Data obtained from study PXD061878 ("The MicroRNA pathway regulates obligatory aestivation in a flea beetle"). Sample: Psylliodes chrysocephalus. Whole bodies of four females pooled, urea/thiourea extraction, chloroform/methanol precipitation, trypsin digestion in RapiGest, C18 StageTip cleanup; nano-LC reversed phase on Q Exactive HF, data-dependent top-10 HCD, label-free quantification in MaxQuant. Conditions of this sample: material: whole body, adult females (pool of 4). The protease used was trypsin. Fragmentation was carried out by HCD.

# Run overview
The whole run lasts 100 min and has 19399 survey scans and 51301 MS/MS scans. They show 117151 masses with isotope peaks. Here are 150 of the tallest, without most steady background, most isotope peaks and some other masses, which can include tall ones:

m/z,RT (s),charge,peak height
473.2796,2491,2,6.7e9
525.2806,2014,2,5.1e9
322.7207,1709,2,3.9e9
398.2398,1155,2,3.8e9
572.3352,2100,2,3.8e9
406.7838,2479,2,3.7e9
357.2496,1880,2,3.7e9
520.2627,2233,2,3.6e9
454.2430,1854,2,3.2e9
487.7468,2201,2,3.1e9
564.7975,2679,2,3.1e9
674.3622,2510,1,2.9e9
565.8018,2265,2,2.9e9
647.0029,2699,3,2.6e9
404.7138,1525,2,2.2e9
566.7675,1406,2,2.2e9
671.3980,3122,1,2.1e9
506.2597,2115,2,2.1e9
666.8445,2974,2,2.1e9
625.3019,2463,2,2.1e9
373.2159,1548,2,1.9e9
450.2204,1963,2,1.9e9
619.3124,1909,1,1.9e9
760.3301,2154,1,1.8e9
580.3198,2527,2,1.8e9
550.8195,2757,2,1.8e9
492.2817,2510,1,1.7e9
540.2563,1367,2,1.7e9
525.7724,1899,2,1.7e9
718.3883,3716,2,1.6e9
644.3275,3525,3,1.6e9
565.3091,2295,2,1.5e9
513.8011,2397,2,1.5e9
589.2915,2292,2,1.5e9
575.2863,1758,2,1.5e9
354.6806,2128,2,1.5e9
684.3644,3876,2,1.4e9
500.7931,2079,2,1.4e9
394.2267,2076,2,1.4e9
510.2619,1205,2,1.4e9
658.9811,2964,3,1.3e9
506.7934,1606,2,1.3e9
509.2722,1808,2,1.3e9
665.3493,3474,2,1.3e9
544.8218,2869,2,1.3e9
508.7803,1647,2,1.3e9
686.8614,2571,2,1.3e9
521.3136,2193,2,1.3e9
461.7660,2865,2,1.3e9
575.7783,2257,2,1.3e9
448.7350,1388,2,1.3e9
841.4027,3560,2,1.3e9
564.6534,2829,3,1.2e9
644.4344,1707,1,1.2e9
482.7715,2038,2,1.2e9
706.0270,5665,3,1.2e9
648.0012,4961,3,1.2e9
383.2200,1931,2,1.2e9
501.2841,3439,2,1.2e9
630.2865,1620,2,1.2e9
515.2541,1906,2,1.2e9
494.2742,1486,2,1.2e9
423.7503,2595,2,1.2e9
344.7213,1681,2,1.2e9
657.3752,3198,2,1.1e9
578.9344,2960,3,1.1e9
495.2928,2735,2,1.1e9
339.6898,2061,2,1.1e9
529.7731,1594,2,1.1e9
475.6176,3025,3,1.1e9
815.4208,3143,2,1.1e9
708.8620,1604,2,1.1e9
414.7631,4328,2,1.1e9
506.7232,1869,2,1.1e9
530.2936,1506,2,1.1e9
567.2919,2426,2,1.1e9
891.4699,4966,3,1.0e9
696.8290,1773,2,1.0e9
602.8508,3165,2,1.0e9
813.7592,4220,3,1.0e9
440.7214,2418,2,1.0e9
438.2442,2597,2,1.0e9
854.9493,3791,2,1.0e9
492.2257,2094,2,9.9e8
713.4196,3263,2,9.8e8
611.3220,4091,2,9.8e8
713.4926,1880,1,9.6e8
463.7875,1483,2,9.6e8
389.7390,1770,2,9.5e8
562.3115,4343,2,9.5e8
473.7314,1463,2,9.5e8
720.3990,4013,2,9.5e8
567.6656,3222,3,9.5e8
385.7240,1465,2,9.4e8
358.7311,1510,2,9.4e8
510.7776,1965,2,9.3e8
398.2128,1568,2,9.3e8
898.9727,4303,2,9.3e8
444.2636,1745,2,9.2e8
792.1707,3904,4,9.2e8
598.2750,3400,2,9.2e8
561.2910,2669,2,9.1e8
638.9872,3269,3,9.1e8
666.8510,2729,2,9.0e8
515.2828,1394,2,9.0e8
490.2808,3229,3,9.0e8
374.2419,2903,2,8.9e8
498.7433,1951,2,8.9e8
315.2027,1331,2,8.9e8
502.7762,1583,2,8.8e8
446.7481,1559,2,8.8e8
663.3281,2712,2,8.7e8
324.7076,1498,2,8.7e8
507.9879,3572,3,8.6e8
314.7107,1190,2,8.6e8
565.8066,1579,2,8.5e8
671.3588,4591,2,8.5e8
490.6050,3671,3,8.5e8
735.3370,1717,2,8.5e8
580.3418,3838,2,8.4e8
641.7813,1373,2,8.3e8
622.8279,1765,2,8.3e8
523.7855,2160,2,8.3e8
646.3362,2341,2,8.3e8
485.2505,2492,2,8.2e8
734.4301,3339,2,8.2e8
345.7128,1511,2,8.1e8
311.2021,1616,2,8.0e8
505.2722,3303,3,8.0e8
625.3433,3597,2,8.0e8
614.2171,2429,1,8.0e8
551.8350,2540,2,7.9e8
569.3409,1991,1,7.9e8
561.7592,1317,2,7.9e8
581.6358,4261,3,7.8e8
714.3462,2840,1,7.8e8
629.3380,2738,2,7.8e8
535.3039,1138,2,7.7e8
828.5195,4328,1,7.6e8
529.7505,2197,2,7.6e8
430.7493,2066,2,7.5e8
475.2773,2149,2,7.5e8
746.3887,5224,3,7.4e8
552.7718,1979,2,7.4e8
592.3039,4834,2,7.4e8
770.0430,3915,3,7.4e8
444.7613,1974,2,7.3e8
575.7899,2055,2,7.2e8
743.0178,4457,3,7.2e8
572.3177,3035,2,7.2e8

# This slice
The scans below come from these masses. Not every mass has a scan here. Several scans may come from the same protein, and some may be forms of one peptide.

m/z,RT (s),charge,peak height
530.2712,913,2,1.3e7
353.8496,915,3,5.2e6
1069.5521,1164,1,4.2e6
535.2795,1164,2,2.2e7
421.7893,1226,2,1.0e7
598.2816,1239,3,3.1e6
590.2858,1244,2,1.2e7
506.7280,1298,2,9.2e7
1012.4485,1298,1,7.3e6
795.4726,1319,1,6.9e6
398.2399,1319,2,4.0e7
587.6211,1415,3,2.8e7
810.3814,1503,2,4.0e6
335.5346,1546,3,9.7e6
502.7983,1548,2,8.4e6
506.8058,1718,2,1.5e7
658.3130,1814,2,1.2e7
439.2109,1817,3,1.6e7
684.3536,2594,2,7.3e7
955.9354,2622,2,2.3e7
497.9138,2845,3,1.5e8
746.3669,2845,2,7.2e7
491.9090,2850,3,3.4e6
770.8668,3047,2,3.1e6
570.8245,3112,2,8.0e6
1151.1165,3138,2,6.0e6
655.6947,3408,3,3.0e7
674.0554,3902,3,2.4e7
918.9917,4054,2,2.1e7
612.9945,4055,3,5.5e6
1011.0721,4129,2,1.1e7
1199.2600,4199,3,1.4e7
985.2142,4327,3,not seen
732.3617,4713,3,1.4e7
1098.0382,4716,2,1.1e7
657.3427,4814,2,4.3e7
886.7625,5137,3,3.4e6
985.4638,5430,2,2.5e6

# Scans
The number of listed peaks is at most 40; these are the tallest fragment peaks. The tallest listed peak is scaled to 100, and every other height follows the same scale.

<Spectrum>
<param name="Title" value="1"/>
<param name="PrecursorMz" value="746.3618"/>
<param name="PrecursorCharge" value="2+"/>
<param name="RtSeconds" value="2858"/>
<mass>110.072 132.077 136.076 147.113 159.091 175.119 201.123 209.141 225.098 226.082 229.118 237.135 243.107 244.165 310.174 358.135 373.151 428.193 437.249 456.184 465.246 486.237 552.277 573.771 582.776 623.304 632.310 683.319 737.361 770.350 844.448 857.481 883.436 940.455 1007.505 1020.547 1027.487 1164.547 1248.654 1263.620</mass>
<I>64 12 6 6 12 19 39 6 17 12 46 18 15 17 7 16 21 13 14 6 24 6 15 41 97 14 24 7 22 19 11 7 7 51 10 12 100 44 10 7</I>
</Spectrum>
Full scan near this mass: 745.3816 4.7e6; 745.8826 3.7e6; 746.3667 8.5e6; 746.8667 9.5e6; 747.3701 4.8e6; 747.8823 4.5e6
Matches: {"DIVHSGLSFTMER": "90%"}
Source protein: glutamate dehydrogenase [NAD(P)(+)] (PSYICH_LOCUS13718, A0A9P0D849)
What each peak is:
110.072	imm H
175.119	y1
201.123	a2
209.141	int VH-CO
225.098	int HS
229.118	b2
237.135	int VH
310.174	b3-H2O
437.249	a4
465.246	b4
552.277	b5
573.771	y10-H2O^2
582.776	y10^2
623.304	y11-H2O^2
632.310	y11^2
683.319	y5
737.361	precursor-H2O^2
770.350	y6
883.436	y7
940.455	y8
1027.487	y9
1164.547	y10
1263.620	y11

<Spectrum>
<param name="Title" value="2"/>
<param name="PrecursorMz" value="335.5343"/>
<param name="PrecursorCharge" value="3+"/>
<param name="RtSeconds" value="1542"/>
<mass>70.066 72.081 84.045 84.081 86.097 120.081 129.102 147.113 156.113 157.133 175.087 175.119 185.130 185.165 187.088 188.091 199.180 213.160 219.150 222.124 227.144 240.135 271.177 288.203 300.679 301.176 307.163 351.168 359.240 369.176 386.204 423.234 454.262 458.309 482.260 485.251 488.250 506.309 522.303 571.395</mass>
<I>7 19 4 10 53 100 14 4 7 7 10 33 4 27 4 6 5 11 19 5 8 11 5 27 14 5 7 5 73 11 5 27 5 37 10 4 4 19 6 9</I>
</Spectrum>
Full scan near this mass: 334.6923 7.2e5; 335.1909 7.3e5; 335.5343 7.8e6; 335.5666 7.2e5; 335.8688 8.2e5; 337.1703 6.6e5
Matches: {"QKELFALR": "99%"}
Source protein: Succinate--CoA ligase [ADP-forming] subunit beta, mitochondrial (PSYICH_LOCUS8601, A0A9P0CZ46)
What each peak is:
84.045	imm E-H2O
84.081	imm K-NH3
86.097	imm L/I
120.081	b2-H2O^2
157.133	int AL-CO
175.119	y1
185.130	int AL
240.135	b2-NH3
271.177	y2-NH3
288.203	y2
359.240	y3
369.176	b3-NH3
386.204	b3
482.260	b4-NH3
506.309	y4

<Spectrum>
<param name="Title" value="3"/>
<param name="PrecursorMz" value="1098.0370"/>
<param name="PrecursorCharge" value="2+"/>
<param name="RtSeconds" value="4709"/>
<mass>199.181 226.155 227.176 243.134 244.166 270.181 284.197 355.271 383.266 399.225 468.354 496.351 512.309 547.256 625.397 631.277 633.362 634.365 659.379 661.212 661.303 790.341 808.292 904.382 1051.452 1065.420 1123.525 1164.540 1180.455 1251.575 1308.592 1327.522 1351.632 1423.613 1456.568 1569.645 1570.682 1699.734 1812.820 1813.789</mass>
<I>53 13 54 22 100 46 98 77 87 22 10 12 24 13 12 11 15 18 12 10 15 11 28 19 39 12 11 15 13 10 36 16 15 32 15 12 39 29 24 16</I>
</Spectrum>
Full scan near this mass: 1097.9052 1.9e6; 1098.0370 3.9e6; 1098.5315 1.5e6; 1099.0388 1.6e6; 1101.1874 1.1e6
Matches: {"IIGVIEFDGSIFNENGMDPK": "99%"}
Source protein: glutamate dehydrogenase [NAD(P)(+)] (PSYICH_LOCUS13718, A0A9P0D849)
What each peak is:
199.181	a2
226.155	y2-H2O
227.176	b2
243.134	int IE
244.166	y2
270.181	int IGV
284.197	b3
355.271	a4
383.266	b4
399.225	int GVIE
468.354	a5
496.351	b5
547.256	y5
625.397	b6
661.303	y6
790.341	y7
904.382	y8
1051.452	y9
1164.540	y10
1251.575	y11
1308.592	y12
1423.613	y13
1570.682	y14
1699.734	y15
1812.820	y16

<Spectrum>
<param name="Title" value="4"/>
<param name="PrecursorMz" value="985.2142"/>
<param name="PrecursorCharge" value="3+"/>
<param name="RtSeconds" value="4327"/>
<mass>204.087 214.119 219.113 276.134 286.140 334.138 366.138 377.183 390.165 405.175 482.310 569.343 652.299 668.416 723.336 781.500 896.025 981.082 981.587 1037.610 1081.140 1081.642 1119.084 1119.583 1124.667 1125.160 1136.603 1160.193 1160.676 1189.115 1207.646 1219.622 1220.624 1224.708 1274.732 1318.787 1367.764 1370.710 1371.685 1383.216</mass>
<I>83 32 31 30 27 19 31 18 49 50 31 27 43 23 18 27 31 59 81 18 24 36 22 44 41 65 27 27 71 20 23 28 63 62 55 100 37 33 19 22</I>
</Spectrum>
Matches: {"AFGEVEASSIGISGSLKPNLNVIVSPPIR picked at isotope +2": "99%"}
Source protein: dihydropyrimidinase (PSYICH_LOCUS6754, A0A9P0CT22)
What each peak is:
219.113	b2
276.134	b3
286.140	int GEV
334.138	int FGE
377.183	a4
405.175	b4
482.310	y4
569.343	y5
668.416	y6
781.500	y7
896.025	y17^2
981.082	y19^2
981.587	y19^2 M+1
1037.610	y20^2
1081.140	y21^2
1081.642	y21^2 M+1
1124.667	y22^2
1125.160	y22^2 M+1
1160.193	y23^2
1224.708	y24^2
1318.787	y12

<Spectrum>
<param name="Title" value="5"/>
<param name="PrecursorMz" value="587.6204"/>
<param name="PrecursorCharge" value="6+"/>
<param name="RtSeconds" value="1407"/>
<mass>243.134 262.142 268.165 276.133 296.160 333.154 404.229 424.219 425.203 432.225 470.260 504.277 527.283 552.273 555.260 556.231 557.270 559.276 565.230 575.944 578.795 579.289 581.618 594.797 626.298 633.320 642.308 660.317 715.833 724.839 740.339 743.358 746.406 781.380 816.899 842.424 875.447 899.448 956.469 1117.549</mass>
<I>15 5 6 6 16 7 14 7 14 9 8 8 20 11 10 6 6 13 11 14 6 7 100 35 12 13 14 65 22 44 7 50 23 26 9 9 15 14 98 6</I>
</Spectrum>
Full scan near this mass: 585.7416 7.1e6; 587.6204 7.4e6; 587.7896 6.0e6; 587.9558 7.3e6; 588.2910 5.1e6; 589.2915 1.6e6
Matches: unidentified

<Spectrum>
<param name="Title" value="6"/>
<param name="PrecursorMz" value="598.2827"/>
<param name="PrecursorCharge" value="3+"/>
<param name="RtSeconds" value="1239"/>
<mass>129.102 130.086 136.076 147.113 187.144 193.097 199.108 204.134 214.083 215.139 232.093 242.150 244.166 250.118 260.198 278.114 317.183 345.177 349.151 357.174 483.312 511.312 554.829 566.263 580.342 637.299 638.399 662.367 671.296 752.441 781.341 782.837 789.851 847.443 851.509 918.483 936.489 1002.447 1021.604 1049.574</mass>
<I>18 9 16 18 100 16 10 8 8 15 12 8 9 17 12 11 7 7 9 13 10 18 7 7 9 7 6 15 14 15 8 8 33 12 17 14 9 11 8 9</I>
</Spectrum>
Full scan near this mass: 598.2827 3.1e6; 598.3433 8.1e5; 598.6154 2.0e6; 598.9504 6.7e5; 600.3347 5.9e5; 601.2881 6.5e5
Matches: {"TIGYQDINNHAC(+57.02)TTGK": "90%"}
Source protein: glutamate dehydrogenase [NAD(P)(+)] (PSYICH_LOCUS13718, A0A9P0D849)
What each peak is:
129.102	y1-H2O
130.086	y1-NH3
136.076	imm Y
147.113	y1
187.144	a2
204.134	y2
215.139	b2
244.166	a3
349.151	int GYQ
357.174	int QDI
566.263	y5
637.299	y6
671.296	y12-NH3^2
781.341	y14-NH3^2
789.851	y14^2
1002.447	y9

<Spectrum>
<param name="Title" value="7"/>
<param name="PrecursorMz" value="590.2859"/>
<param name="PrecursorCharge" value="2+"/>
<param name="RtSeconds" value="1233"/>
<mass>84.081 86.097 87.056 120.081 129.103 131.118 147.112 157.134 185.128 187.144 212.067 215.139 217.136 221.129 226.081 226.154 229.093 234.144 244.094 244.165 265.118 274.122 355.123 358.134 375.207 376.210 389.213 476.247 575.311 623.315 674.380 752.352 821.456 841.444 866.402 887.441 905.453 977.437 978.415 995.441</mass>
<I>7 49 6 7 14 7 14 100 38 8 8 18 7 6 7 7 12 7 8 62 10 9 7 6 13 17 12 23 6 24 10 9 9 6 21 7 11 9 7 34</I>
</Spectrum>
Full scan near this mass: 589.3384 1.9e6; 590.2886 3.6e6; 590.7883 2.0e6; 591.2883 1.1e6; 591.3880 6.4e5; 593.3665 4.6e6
Matches: {"KDSPEDAYVR": "35%"}
What each peak is:
84.081	imm K-NH3
623.315	y5
752.352	y6

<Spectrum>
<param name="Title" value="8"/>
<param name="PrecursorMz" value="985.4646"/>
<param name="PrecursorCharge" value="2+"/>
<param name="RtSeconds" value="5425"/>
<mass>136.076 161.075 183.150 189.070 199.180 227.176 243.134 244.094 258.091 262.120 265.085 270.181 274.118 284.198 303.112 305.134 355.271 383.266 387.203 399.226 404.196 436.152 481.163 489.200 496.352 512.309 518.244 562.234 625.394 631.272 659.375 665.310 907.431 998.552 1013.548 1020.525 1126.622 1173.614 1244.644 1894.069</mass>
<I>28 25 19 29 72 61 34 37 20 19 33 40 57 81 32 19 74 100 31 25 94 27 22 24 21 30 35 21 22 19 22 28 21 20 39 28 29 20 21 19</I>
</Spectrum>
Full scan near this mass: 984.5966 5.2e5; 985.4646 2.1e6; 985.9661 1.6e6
Against scan 3, the neutral mass is about 225.14 Da lighter. The peaks in common include that scan's b2, b3, b4, b5 and b6. Shifted by that mass: scan 3's y6 to 436.152 (y4 here).
Matches: {"IIGVIEFDGSIFNENGMD": "90%"}
Source protein: glutamate dehydrogenase [NAD(P)(+)] (PSYICH_LOCUS13718, A0A9P0D849)
What each peak is:
199.180	a2
227.176	b2
265.085	y2
270.181	int IGV
284.198	b3
303.112	int NGM
355.271	a4
383.266	b4
399.226	int GVIE
436.152	y4
496.352	b5
625.394	b6
1126.622	b11-H2O

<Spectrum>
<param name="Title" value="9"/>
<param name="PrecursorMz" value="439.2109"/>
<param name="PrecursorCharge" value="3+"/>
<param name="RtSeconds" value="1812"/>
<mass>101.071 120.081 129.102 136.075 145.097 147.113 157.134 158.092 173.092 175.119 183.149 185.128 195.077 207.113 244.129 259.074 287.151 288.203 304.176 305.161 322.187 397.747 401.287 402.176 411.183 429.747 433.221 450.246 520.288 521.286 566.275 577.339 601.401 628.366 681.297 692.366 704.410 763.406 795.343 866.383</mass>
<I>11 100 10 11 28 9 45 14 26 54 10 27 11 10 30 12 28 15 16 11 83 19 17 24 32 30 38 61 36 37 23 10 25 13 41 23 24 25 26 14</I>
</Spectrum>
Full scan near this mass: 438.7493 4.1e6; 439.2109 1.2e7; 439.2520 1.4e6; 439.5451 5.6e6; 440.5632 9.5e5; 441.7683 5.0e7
Matches: {"FRFDDNAQFR": "99%"}
Source protein: Succinate--CoA ligase [ADP-forming] subunit beta, mitochondrial (PSYICH_LOCUS8601, A0A9P0CZ46)
What each peak is:
101.071	imm Q
120.081	imm F
158.092	y1-NH3
175.119	y1
287.151	b2-NH3
304.176	b2
305.161	y2-NH3
322.187	y2
433.221	y3-NH3
450.246	y3
521.286	y4
566.275	b4
681.297	b5
795.343	b6
866.383	b7

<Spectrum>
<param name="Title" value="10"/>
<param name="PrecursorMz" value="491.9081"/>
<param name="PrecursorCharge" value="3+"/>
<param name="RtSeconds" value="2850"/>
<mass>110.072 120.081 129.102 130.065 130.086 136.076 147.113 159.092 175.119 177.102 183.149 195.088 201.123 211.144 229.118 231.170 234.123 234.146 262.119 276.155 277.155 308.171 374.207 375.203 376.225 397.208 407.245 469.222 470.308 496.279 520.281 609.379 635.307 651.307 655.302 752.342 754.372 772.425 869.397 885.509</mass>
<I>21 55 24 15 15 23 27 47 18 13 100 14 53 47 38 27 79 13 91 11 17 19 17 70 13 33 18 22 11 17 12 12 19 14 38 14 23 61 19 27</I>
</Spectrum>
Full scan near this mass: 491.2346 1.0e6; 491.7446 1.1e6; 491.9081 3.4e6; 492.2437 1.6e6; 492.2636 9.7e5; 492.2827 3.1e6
Matches: {"DIVHSGLSFT(-18.01)MER": "20%", "DIVHSGLSFTME(-18.01)R": "10%"}
The doubt is over which residue is modified.
Source protein: glutamate dehydrogenase [NAD(P)(+)] (PSYICH_LOCUS13718, A0A9P0D849), if the peptide is right
What each peak is (first sequence):
110.072	imm H
120.081	imm F
175.119	y1
201.123	a2
229.118	b2
752.342	y6

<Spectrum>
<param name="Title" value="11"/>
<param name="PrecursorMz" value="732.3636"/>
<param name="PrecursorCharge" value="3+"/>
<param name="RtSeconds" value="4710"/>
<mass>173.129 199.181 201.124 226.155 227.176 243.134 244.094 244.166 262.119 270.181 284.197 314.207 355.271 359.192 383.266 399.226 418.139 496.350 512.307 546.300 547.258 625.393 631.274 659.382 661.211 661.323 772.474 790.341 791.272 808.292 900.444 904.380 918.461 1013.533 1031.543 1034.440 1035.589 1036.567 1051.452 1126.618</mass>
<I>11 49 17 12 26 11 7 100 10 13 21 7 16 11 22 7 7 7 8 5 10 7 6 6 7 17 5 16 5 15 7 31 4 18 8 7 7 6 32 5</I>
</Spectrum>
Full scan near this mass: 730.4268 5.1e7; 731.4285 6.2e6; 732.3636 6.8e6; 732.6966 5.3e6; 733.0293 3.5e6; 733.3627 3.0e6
The same neutral mass as scan 3, at another charge and at about the same time. Shared peaks include scan 3's b4, b5, b6, y2, y5, y7, y8 and y9.
Matches: {"IIGVIEFDGSIFNENGMDPK": "99%"}
Source protein: glutamate dehydrogenase [NAD(P)(+)] (PSYICH_LOCUS13718, A0A9P0D849)
What each peak is:
173.129	int SI-CO
199.181	a2
201.124	int SI
226.155	y2-H2O
227.176	b2
243.134	int IE
244.094	int NE
244.166	y2
262.119	int FN
270.181	int IGV
284.197	b3
355.271	a4
359.192	y3
383.266	b4
399.226	int GVIE
418.139	int NGMD
496.350	b5
547.258	y5
625.393	b6
790.341	y7
904.380	y8
1013.533	b10-H2O
1031.543	b10
1051.452	y9
1126.618	b11-H2O

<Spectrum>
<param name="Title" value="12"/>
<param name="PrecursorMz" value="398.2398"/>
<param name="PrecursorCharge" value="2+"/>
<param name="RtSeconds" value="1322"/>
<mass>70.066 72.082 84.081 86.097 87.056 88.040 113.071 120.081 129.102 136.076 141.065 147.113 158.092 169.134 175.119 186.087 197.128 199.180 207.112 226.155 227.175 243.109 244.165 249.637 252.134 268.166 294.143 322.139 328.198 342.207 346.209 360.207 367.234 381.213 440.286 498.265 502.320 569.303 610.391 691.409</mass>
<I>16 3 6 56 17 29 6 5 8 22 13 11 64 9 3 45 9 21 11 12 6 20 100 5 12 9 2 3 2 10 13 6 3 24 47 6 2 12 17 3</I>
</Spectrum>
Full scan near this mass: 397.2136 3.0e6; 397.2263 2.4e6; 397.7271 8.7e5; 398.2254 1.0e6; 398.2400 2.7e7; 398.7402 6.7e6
Matches: {"NAGIPVPK": "99%"}
Source protein: Succinate--CoA ligase [ADP-forming] subunit beta, mitochondrial (PSYICH_LOCUS8601, A0A9P0CZ46)
What each peak is:
70.066	imm P
72.082	imm V
84.081	imm K-NH3
86.097	imm L/I
87.056	a1
129.102	y1-H2O
147.113	y1
158.092	a2
169.134	int PV-CO
186.087	b2
197.128	int PV
226.155	y2-H2O
243.109	b3
244.165	y2
268.166	int GIP
367.234	int GIPV
440.286	y4
610.391	y6

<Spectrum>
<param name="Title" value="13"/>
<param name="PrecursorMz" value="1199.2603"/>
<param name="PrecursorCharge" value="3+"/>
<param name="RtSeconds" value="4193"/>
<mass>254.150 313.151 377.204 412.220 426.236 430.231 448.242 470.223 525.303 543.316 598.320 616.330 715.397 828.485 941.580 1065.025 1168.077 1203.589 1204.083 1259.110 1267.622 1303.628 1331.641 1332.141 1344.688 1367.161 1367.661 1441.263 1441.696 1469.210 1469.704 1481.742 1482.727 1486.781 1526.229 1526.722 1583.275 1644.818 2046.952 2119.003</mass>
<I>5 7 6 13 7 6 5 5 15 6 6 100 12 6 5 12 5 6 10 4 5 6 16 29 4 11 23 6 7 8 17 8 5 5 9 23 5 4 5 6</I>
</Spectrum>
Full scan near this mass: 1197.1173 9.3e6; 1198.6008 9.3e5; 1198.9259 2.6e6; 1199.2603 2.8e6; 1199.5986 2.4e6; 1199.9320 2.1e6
Matches: {"VTAGTINGFAGAQ(+0.98)AYEGDLLYHQC(+57.02)DILVPAATEK picked at isotope +1": "35%", "VTAGTIN(+0.98)GFAGAQAYEGDLLYHQC(+57.02)DILVPAATEK picked at isotope +1": "30%", "VTAGTINGFAGAQAYEGDLLYHQC(+57.02)DILVPAATEK picked at isotope +2": "25%"}
The 1 Da shift has two readings: isotope or deamidation.
Source protein: glutamate dehydrogenase [NAD(P)(+)] (PSYICH_LOCUS13718, A0A9P0D849)
What each peak is (first sequence):
254.150	b3-H2O
377.204	y3
412.220	b5-H2O
430.231	b5
448.242	y4
470.223	int PAATE
525.303	b6-H2O
543.316	b6
598.320	y6-H2O
616.330	y6
715.397	y7
828.485	y8
1168.077	y20^2
1203.589	y21^2
1204.083	y21^2 M+1
1259.110	y22-H2O^2
1303.628	y23^2
1332.141	y24^2
1344.688	y12
1367.661	y25^2
1469.704	y27^2
1481.742	y13
1526.722	y28^2
1583.275	y29^2
1644.818	y14

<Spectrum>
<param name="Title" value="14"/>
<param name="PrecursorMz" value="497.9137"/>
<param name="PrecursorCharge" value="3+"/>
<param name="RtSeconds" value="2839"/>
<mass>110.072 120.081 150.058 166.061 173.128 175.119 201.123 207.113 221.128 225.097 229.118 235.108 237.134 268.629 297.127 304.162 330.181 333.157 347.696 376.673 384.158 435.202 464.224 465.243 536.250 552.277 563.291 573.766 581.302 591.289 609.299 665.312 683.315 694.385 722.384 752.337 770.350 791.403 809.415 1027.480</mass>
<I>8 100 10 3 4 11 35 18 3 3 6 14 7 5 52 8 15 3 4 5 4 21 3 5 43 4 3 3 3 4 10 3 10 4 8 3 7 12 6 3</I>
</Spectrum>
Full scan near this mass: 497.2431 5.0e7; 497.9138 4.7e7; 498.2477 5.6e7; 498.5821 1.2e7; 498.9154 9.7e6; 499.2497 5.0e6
Same neutral mass as scan 1, in a different charge state and at about the same time. Shared peaks include scan 1's b2, b4, b5, y1, y5, y6 and y9.
Matches: {"DIVHSGLSFTMER": "99%"}
Source protein: glutamate dehydrogenase [NAD(P)(+)] (PSYICH_LOCUS13718, A0A9P0D849)
What each peak is:
110.072	imm H
120.081	imm F
175.119	y1
201.123	a2
207.113	int SF-CO
225.097	int HS
229.118	b2
235.108	int SF
237.134	int VH
268.629	y4^2
304.162	y2
333.157	y5-H2O^2
376.673	y6-H2O^2
435.202	y3
465.243	b4
536.250	y4
552.277	b5
573.766	y10-H2O^2
581.302	a6
591.289	b6-H2O
609.299	b6
665.312	y5-H2O
683.315	y5
694.385	a7
722.384	b7
752.337	y6-H2O
770.350	y6
791.403	b8-H2O
809.415	b8
1027.480	y9

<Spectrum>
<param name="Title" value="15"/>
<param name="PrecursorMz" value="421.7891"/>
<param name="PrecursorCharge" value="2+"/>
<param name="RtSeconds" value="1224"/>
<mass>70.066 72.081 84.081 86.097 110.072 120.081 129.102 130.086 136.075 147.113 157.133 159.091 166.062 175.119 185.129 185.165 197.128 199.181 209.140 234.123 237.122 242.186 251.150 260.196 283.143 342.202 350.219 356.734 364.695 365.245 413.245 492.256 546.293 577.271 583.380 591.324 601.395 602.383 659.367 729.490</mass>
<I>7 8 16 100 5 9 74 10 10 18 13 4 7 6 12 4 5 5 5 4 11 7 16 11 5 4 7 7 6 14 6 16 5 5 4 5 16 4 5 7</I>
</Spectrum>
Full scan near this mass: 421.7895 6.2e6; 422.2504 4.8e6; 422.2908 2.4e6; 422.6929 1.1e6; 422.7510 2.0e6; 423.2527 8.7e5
Matches: {"IKELVLK": "45%"}
Source protein: Succinate--CoA ligase [ADP-forming] subunit beta, mitochondrial (PSYICH_LOCUS8601, A0A9P0CZ46), if the peptide is right
What each peak is:
72.081	imm V
84.081	imm K-NH3
86.097	imm L/I
129.102	y1-H2O
130.086	y1-NH3
147.113	y1
242.186	b2
260.196	y2
342.202	int ELV
356.734	y6-NH3^2
365.245	y6^2
583.380	b5
601.395	y5
729.490	y6

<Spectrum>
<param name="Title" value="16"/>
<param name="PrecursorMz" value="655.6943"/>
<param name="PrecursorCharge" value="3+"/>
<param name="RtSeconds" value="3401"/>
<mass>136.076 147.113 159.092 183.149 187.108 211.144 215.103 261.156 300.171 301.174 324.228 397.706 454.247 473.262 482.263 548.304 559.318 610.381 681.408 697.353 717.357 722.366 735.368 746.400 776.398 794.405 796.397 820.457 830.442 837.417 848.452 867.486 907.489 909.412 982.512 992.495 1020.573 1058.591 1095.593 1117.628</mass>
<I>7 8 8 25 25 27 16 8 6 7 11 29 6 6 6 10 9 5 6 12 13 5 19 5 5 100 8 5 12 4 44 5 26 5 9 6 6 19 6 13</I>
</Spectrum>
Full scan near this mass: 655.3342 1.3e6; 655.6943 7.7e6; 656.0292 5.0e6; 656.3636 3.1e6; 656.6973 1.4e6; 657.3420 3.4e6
Matches: {"KFTDVGSIPILPSQSFTK": "90%"}
Source protein: glutamate dehydrogenase [NAD(P)(+)] (PSYICH_LOCUS13718, A0A9P0D849)
What each peak is:
147.113	y1
183.149	int IP-CO
187.108	int DV-CO
211.144	int IP
215.103	int DV
324.228	int IPI
397.706	y7^2
454.247	y8^2
482.263	y4
559.318	y10^2
697.353	y6
717.357	b7-H2O
735.368	b7
776.398	y7-H2O
794.405	y7
820.457	a8
830.442	b8-H2O
848.452	b8
907.489	y8
1020.573	y9
1058.591	b10
1117.628	y10

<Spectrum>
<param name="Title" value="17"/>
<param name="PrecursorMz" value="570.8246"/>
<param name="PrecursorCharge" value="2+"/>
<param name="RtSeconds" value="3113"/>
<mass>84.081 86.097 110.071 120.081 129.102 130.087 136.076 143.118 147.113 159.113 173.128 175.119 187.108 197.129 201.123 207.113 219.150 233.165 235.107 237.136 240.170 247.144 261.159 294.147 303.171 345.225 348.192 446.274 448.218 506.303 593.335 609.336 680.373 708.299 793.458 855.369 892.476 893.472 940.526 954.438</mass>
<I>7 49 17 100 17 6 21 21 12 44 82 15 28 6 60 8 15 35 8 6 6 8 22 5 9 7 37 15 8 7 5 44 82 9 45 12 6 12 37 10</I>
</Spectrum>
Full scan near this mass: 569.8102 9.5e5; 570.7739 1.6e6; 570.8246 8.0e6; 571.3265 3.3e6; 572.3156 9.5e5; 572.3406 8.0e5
Matches: {"SLFLAYTVAR": "99%"}
Source protein: Microsomal glutathione S-transferase 1 (PSYICH_LOCUS610, A0A9P0CIN1)
What each peak is:
86.097	imm L/I
120.081	imm F
136.076	imm Y
173.128	a2
175.119	y1
201.123	b2
207.113	int AY-CO
233.165	int LF-CO
235.107	int AY
261.159	int LF
345.225	y3
348.192	b3
446.274	y4
609.336	y5
680.373	y6
793.458	y7
940.526	y8

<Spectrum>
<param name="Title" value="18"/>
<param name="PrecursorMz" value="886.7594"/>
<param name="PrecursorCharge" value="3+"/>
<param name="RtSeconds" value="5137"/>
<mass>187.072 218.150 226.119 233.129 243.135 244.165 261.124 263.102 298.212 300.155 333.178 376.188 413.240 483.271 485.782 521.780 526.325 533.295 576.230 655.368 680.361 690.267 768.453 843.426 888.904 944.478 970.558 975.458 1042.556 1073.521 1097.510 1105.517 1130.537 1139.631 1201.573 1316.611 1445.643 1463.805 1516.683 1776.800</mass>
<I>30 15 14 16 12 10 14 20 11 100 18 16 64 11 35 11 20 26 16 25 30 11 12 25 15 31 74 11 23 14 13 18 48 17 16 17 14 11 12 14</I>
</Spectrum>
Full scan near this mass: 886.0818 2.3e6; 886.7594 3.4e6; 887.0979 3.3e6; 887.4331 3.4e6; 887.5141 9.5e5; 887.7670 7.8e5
Matches: {"DALLIEINPYAEDAGETYFSLDAK": "90%"}
Source protein: Succinate--CoA ligase [ADP-forming] subunit beta, mitochondrial (PSYICH_LOCUS8601, A0A9P0CZ46)
What each peak is:
187.072	b2
218.150	y2
233.129	int PY-CO
243.135	int IE
261.124	int PY
298.212	int ALL
300.155	b3
333.178	y3
413.240	b4
526.325	b5
533.295	y5
576.230	int PYAED
655.368	b6
680.361	y6
768.453	b7
843.426	y7
888.904	y16^2
944.478	y8
1073.521	y9
1130.537	y10
1201.573	y11
1316.611	y12
1445.643	y13
1516.683	y14
1776.800	y16

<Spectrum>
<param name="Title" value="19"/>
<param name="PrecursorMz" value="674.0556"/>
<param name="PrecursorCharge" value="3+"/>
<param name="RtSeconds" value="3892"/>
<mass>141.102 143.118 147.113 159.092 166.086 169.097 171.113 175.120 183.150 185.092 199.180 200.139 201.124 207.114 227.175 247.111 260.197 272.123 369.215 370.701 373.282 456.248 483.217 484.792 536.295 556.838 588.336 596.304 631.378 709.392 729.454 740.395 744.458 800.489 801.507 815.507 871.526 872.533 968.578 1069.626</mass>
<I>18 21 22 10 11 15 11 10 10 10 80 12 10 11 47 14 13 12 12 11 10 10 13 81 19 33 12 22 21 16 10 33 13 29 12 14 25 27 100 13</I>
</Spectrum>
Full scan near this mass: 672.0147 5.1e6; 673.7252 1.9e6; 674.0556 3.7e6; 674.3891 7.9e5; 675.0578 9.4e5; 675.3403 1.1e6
Matches: {"IIAEAANGPLTPAADQILLK picked at isotope +1": "99%"}
Source protein: glutamate dehydrogenase [NAD(P)(+)] (PSYICH_LOCUS13718, A0A9P0D849)
What each peak is:
141.102	int PA-CO
147.113	y1
169.097	int PA
199.180	a2
227.175	b2
260.197	y2
272.123	int AEA
369.215	int GPLT
373.282	y3
483.217	int PAADQ
484.792	y9^2
596.304	int PAADQI
631.378	y12-H2O^2
729.454	y6
740.395	b8
800.489	y7
871.526	y8
872.533	y8 M+1
968.578	y9
1069.626	y10

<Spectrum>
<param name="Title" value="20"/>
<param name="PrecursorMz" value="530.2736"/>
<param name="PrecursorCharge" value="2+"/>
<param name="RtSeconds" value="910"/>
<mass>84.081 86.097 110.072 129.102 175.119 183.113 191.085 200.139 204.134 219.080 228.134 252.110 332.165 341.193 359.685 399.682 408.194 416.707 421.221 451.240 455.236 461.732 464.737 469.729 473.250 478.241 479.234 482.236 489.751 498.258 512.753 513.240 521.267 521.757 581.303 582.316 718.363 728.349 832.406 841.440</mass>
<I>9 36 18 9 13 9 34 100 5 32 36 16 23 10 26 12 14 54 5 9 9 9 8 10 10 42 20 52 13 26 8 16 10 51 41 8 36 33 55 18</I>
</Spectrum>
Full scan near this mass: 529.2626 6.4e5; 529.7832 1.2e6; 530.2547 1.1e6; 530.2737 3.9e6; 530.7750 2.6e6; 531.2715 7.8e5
Matches: {"NINHVSYGR": "90%"}
Source protein: glutamate dehydrogenase [NAD(P)(+)] (PSYICH_LOCUS13718, A0A9P0D849)
What each peak is:
86.097	imm L/I
110.072	imm H
175.119	y1
200.139	a2
228.134	b2
252.110	int NH
359.685	y6^2
408.194	y7-NH3^2
416.707	y7^2
451.240	a4
464.737	y8-NH3^2
473.250	y8^2
479.234	b4
482.236	y4
521.267	precursor-H2O^2
521.757	precursor-NH3^2
581.303	y5
718.363	y6
832.406	y7
Probably mixed in: M(+15.99)AIC(+57.02)INHGK (2+), giving y2 204.134, b2 219.080, b3 332.165, y3 341.193, y4 455.236, y6 728.349, y7 841.440

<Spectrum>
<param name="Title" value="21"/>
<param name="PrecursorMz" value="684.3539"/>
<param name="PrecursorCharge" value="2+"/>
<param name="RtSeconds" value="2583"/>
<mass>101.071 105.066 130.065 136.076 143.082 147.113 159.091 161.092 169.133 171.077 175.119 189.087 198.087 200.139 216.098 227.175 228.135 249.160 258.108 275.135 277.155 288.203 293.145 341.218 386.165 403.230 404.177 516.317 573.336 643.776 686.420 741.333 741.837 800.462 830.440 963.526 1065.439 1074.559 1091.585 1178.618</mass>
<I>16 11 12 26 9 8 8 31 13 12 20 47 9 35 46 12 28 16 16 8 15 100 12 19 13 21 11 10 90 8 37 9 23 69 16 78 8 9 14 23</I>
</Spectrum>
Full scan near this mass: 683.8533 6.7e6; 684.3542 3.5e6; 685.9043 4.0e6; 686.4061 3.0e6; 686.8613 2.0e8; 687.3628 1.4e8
Matches: {"TSSQYNLGLDLR picked at isotope +1": "99%"}
Source protein: glutamate dehydrogenase [NAD(P)(+)] (PSYICH_LOCUS13718, A0A9P0D849)
What each peak is:
101.071	imm Q
136.076	imm Y
161.092	a2
171.077	b2-H2O
175.119	y1
189.087	b2
198.087	int SQ-H2O
200.139	int NL-CO
216.098	int SQ
228.135	int NL
258.108	b3-H2O
288.203	y2
386.165	b4-H2O
403.230	y3
404.177	b4
516.317	y4
573.336	y5
686.420	y6
800.462	y7
963.526	y8
1074.559	y9-NH3
1091.585	y9
1178.618	y10

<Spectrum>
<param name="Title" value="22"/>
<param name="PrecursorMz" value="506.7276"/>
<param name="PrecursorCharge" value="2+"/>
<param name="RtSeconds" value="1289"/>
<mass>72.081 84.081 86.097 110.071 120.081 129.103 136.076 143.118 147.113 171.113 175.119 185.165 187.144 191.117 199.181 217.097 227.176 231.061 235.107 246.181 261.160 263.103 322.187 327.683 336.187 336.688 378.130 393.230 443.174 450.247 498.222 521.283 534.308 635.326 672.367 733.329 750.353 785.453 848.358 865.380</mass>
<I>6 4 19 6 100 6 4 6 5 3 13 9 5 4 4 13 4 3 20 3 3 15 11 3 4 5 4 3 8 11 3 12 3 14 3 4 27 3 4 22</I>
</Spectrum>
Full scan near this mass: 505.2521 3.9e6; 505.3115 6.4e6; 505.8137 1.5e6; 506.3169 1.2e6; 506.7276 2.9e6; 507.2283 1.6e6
Compared with scan 9, the neutral mass is about 303.17 Da lighter. Shared peaks include that scan's y1, y2, y3 and y4. Moved by the same mass: that scan's b4 to 263.103 (b2 here), b5 to 378.130 (b3 here).
Matches: {"FDDNAQFR": "99%"}
Source protein: Succinate--CoA ligase [ADP-forming] subunit beta, mitochondrial (PSYICH_LOCUS8601, A0A9P0CZ46)
What each peak is:
120.081	imm F
175.119	y1
231.061	int DD
235.107	a2
263.103	b2
322.187	y2
378.130	b3
450.247	y3
521.283	y4
635.326	y5
733.329	y6-NH3
750.353	y6
848.358	y7-NH3
865.380	y7

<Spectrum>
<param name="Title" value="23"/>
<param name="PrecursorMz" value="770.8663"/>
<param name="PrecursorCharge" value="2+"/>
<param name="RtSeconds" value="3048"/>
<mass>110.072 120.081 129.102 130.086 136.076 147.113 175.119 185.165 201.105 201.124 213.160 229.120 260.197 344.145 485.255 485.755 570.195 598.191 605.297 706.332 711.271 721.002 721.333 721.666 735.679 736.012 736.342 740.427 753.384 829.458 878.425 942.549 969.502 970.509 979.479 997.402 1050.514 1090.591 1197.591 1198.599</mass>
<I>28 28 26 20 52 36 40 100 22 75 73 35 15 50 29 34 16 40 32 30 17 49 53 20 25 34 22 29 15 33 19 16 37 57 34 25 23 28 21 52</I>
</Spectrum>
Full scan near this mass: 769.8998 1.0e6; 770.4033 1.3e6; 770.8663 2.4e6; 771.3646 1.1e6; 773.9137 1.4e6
Matches: {"DLDFATTATPTEMK": "99%"}
Source protein: Uncharacterized protein (PSYICH_LOCUS3538, A0A9P0G9Z9)
What each peak is:
120.081	imm F
129.102	y1-H2O
130.086	y1-NH3
147.113	y1
201.124	a2
229.120	b2
344.145	b3
605.297	y5
878.425	y8
979.479	y9
1050.514	y10
1197.591	y11

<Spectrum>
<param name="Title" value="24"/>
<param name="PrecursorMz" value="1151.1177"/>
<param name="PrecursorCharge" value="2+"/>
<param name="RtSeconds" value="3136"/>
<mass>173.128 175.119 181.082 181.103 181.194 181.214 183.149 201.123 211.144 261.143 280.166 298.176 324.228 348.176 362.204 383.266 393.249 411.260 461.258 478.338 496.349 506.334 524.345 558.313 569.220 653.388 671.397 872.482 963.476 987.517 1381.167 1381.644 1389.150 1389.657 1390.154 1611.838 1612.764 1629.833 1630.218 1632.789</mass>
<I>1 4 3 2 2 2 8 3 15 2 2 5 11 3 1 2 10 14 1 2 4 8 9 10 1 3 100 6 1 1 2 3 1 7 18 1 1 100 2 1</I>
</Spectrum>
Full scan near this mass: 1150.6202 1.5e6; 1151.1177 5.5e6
Matches: no confident match

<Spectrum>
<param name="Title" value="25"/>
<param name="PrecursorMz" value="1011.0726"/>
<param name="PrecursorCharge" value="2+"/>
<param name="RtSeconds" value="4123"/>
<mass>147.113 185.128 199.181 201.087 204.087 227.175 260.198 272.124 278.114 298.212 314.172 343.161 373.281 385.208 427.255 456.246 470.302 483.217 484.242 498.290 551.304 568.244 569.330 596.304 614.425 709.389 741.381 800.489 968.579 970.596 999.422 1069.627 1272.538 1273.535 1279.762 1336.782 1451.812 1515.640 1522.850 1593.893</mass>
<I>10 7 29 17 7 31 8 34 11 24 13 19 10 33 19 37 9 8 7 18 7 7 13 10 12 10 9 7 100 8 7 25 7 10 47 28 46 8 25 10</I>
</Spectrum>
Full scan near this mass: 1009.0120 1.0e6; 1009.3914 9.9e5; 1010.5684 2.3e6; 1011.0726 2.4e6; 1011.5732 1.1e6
Matches: {"IIAEAAN(+0.98)GPLTPAADQILLK picked at isotope +1": "90%"}
Source protein: glutamate dehydrogenase [NAD(P)(+)] (PSYICH_LOCUS13718, A0A9P0D849)
What each peak is:
147.113	y1
185.128	int IA
199.181	a2
201.087	int AE
227.175	b2
260.198	y2
272.124	int AEA
298.212	b3
314.172	int IAE
343.161	int AEAA
373.281	y3
385.208	int IAEA
427.255	b4
483.217	int PAADQ
498.290	b5
569.330	b6
596.304	int PAADQI
614.425	y5
741.381	b8
800.489	y7
968.579	y9
1069.627	y10
1279.762	y12
1336.782	y13
1451.812	y14
1522.850	y15
1593.893	y16

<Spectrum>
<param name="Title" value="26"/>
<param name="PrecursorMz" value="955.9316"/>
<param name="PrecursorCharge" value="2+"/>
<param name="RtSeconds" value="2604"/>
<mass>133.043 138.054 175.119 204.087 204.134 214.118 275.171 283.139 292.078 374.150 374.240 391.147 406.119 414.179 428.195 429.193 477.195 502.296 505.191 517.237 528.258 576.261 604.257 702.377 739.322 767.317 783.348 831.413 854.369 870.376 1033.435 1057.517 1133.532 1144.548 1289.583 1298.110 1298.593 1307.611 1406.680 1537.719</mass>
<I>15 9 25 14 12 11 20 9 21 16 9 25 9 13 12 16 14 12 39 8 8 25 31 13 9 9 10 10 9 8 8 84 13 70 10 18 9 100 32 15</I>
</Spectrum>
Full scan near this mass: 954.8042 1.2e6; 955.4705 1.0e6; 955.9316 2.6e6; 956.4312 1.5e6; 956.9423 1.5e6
Matches: {"GGVC(+57.02)MVYSPEEAEQVAGK": "99%"}
Source protein: Succinate--CoA ligase [ADP-forming] subunit beta, mitochondrial (PSYICH_LOCUS8601, A0A9P0CZ46)
What each peak is:
133.043	imm C(cam)
204.134	y2
214.118	b3
275.171	y3
292.078	int C(+57.02)M
374.150	b4
374.240	y4
391.147	int VC(+57.02)M
477.195	a5
502.296	y5
505.191	b5
576.261	a6
604.257	b6
702.377	y7
739.322	a7
767.317	b7
831.413	y8
1057.517	y10
1144.548	y11
1307.611	y12
1406.680	y13
1537.719	y14

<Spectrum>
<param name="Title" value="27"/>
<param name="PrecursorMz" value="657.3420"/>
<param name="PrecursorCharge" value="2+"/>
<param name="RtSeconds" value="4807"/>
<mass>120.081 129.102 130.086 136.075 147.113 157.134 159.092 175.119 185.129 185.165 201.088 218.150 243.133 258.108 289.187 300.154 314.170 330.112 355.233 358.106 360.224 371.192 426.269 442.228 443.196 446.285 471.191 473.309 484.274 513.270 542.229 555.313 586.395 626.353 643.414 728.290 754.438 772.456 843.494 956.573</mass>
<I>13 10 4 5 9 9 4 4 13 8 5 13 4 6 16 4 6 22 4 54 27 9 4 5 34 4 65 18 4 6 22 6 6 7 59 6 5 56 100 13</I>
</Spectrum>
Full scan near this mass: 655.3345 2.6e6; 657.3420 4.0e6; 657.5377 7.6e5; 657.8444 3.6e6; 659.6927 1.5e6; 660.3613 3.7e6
Matches: {"C(+39.99)DVIAEGIIAAAK": "70%"}
Source protein: Succinate--CoA ligase [ADP-forming] subunit beta, mitochondrial (PSYICH_LOCUS8601, A0A9P0CZ46), if the peptide is right
What each peak is:
129.102	y1-H2O
130.086	y1-NH3
147.113	y1
157.134	int IA-CO
185.129	int IA
201.088	int AE
218.150	y2
258.108	int AEG
289.187	y3
300.154	int EGI
314.170	int IAE
330.112	a3
355.233	int GIIA
358.106	b3
360.224	y4
371.192	int IAEG
443.196	a4
471.191	b4
473.309	y5
542.229	b5
586.395	y6
643.414	y7
728.290	b7
772.456	y8
843.494	y9
956.573	y10

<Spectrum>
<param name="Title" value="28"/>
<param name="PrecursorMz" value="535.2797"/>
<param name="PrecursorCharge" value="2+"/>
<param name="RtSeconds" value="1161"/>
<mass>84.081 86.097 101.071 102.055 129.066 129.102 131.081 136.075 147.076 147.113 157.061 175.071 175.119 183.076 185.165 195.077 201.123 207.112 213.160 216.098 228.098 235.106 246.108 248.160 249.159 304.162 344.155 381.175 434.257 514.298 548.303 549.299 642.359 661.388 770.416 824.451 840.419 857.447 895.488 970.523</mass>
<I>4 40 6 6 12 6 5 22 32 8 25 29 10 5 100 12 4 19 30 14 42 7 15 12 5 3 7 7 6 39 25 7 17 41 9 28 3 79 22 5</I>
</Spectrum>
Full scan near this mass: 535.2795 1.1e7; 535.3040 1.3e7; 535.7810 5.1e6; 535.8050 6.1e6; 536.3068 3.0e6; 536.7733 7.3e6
Matches: {"SSAYINSVTK": "99%"}
Source protein: glutamate dehydrogenase [NAD(P)(+)] (PSYICH_LOCUS13718, A0A9P0D849)
What each peak is:
84.081	imm K-NH3
86.097	imm L/I
129.102	y1-H2O
136.075	imm Y
147.076	a2
147.113	y1
157.061	b2-H2O
175.071	b2
201.123	int VT
207.112	int AY-CO
228.098	b3-H2O
235.106	int AY
246.108	b3
248.160	y2
434.257	y4
548.303	y5
661.388	y6
824.451	y7
895.488	y8
Probably mixed in: VISQQPLER (2+), giving y1 175.119, b2 213.160, y2 304.162, y4 514.298, y5 642.359, y6 770.416, y7 857.447

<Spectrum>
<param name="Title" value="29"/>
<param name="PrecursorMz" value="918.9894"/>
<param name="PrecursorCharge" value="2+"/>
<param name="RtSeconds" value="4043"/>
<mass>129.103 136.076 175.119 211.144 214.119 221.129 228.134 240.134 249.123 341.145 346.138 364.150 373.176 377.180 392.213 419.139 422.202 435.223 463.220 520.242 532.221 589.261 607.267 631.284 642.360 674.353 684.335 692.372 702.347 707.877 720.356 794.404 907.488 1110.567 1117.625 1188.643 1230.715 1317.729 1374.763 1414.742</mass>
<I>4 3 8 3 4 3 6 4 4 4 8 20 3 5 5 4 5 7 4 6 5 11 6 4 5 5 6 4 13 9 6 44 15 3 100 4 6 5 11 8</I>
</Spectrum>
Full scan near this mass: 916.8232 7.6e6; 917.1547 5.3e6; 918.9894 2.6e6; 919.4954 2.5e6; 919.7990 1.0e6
Compared with scan 16, this peptide measures about 128.10 Da lighter. The peaks in common include that scan's y7, y8 and y10. Moved by the same mass: scan 16's b7 to 607.267 (b6 here), b8 to 720.356 (b7 here).
Matches: {"FTDVGSIPILPSQSFTK": "99%"}
Source protein: glutamate dehydrogenase [NAD(P)(+)] (PSYICH_LOCUS13718, A0A9P0D849)
What each peak is:
129.103	y1-H2O
211.144	int IP
221.129	a2
249.123	b2
346.138	b3-H2O
364.150	b3
435.223	a4
463.220	b4
520.242	b5
589.261	b6-H2O
607.267	b6
702.347	b7-H2O
720.356	b7
794.404	y7
907.488	y8
1117.625	y10
1230.715	y11
1374.763	y13

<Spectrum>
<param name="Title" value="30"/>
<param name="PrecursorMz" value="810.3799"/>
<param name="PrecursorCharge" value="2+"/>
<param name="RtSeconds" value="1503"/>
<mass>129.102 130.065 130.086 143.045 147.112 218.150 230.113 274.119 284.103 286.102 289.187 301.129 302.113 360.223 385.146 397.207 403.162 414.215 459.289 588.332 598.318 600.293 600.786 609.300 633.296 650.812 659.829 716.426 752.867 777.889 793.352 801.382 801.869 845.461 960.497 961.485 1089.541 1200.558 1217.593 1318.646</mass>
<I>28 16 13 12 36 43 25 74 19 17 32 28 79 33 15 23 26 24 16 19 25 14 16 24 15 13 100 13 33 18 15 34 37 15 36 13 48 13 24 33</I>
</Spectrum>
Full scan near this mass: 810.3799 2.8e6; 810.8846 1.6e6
Matches: {"DWTQEDEKEVAAAK": "99%"}
Source protein: Succinate--CoA ligase [ADP-forming] subunit beta, mitochondrial (PSYICH_LOCUS8601, A0A9P0CZ46)
What each peak is:
129.102	y1-H2O
130.086	y1-NH3
147.112	y1
218.150	y2
230.113	int TQ
274.119	a2
284.103	b2-H2O
289.187	y3
302.113	b2
360.223	y4
385.146	b3-H2O
403.162	b3
459.289	y5
588.332	y6
600.293	y11-H2O^2
600.786	y11-NH3^2
609.300	y11^2
659.829	y12^2
716.426	y7
752.867	y13^2
801.382	precursor-H2O^2
801.869	precursor-NH3^2
845.461	y8
960.497	y9
1089.541	y10
1200.558	y11-NH3
1217.593	y11
1318.646	y12

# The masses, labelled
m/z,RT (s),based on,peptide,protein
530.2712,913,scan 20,NINHVSYGR,glutamate dehydrogenase [NAD(P)(+)] (A0A9P0D849)
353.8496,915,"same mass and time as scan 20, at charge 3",NINHVSYGR,glutamate dehydrogenase [NAD(P)(+)] (A0A9P0D849)
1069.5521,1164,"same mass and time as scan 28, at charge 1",SSAYINSVTK,glutamate dehydrogenase [NAD(P)(+)] (A0A9P0D849)
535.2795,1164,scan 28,SSAYINSVTK,glutamate dehydrogenase [NAD(P)(+)] (A0A9P0D849)
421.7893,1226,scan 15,IKELVLK (only a guess),"Succinate--CoA ligase [ADP-forming] subunit beta, mitochondrial (A0A9P0CZ46), if the peptide is right"
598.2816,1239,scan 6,TIGYQDINNHAC(+57.02)TTGK,glutamate dehydrogenase [NAD(P)(+)] (A0A9P0D849)
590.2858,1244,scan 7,KDSPEDAYVR (only a guess),-
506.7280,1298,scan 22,FDDNAQFR,"Succinate--CoA ligase [ADP-forming] subunit beta, mitochondrial (A0A9P0CZ46)"
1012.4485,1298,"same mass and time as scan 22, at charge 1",FDDNAQFR,"Succinate--CoA ligase [ADP-forming] subunit beta, mitochondrial (A0A9P0CZ46)"
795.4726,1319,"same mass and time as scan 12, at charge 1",NAGIPVPK,"Succinate--CoA ligase [ADP-forming] subunit beta, mitochondrial (A0A9P0CZ46)"
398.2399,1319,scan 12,NAGIPVPK,"Succinate--CoA ligase [ADP-forming] subunit beta, mitochondrial (A0A9P0CZ46)"
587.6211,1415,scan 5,no label,-
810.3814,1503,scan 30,DWTQEDEKEVAAAK,"Succinate--CoA ligase [ADP-forming] subunit beta, mitochondrial (A0A9P0CZ46)"
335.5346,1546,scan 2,QKELFALR,"Succinate--CoA ligase [ADP-forming] subunit beta, mitochondrial (A0A9P0CZ46)"
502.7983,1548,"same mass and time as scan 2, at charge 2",QKELFALR,"Succinate--CoA ligase [ADP-forming] subunit beta, mitochondrial (A0A9P0CZ46)"
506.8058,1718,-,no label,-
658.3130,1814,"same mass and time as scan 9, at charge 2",FRFDDNAQFR,"Succinate--CoA ligase [ADP-forming] subunit beta, mitochondrial (A0A9P0CZ46)"
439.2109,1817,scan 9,FRFDDNAQFR,"Succinate--CoA ligase [ADP-forming] subunit beta, mitochondrial (A0A9P0CZ46)"
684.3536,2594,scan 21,TSSQYNLGLDLR picked at isotope +1,glutamate dehydrogenase [NAD(P)(+)] (A0A9P0D849)
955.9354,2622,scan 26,GGVC(+57.02)MVYSPEEAEQVAGK,"Succinate--CoA ligase [ADP-forming] subunit beta, mitochondrial (A0A9P0CZ46)"
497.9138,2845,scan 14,DIVHSGLSFTMER,glutamate dehydrogenase [NAD(P)(+)] (A0A9P0D849)
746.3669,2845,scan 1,DIVHSGLSFTMER,glutamate dehydrogenase [NAD(P)(+)] (A0A9P0D849)
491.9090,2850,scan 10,DIVHSGLSFT(-18.01)MER (only a guess),"glutamate dehydrogenase [NAD(P)(+)] (A0A9P0D849), if the peptide is right"
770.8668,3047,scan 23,DLDFATTATPTEMK,Uncharacterized protein (A0A9P0G9Z9)
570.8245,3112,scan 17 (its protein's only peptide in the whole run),SLFLAYTVAR,Microsomal glutathione S-transferase 1 (A0A9P0CIN1) (rests on one peptide)
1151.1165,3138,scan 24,no label,-
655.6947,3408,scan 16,KFTDVGSIPILPSQSFTK,glutamate dehydrogenase [NAD(P)(+)] (A0A9P0D849)
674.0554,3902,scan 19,IIAEAANGPLTPAADQILLK picked at isotope +1,glutamate dehydrogenase [NAD(P)(+)] (A0A9P0D849)
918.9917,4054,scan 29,FTDVGSIPILPSQSFTK,glutamate dehydrogenase [NAD(P)(+)] (A0A9P0D849)
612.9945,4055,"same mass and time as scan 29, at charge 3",FTDVGSIPILPSQSFTK,glutamate dehydrogenase [NAD(P)(+)] (A0A9P0D849)
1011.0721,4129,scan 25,IIAEAAN(+0.98)GPLTPAADQILLK picked at isotope +1,glutamate dehydrogenase [NAD(P)(+)] (A0A9P0D849)
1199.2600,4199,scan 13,VTAGTINGFAGAQ(+0.98)AYEGDLLYHQC(+57.02)DILVPAATEK picked at isotope +1 (uncertain),glutamate dehydrogenase [NAD(P)(+)] (A0A9P0D849)
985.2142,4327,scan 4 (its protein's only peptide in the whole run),AFGEVEASSIGISGSLKPNLNVIVSPPIR picked at isotope +2,dihydropyrimidinase (A0A9P0CT22) (rests on one peptide)
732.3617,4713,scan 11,IIGVIEFDGSIFNENGMDPK,glutamate dehydrogenase [NAD(P)(+)] (A0A9P0D849)
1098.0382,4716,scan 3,IIGVIEFDGSIFNENGMDPK,glutamate dehydrogenase [NAD(P)(+)] (A0A9P0D849)
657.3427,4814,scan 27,C(+39.99)DVIAEGIIAAAK (uncertain),"Succinate--CoA ligase [ADP-forming] subunit beta, mitochondrial (A0A9P0CZ46), if the peptide is right"
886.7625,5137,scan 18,DALLIEINPYAEDAGETYFSLDAK,"Succinate--CoA ligase [ADP-forming] subunit beta, mitochondrial (A0A9P0CZ46)"
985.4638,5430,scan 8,IIGVIEFDGSIFNENGMD,glutamate dehydrogenase [NAD(P)(+)] (A0A9P0D849)

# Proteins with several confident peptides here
- Scans 1, 3, 6, 8, 11, 13, 14, 16, 19, 20, 21, 25, 28 and 29: 11 peptides of glutamate dehydrogenase [NAD(P)(+)] (PSYICH_LOCUS13718, A0A9P0D849). These scans cover residues 240-255, 324-343, 350-383, 397-416, 442-450, 474-491, 500-512 and 520-541 of its 553 residues. Scan 10 may belong here too.
- Scans 2, 9, 12, 18, 22, 26 and 30: 7 peptides of Succinate--CoA ligase [ADP-forming] subunit beta, mitochondrial (PSYICH_LOCUS8601, A0A9P0CZ46). These scans cover residues 50-57, 101-118 and 234-289 of its 446 residues. Scans 15 and 27 may belong here too.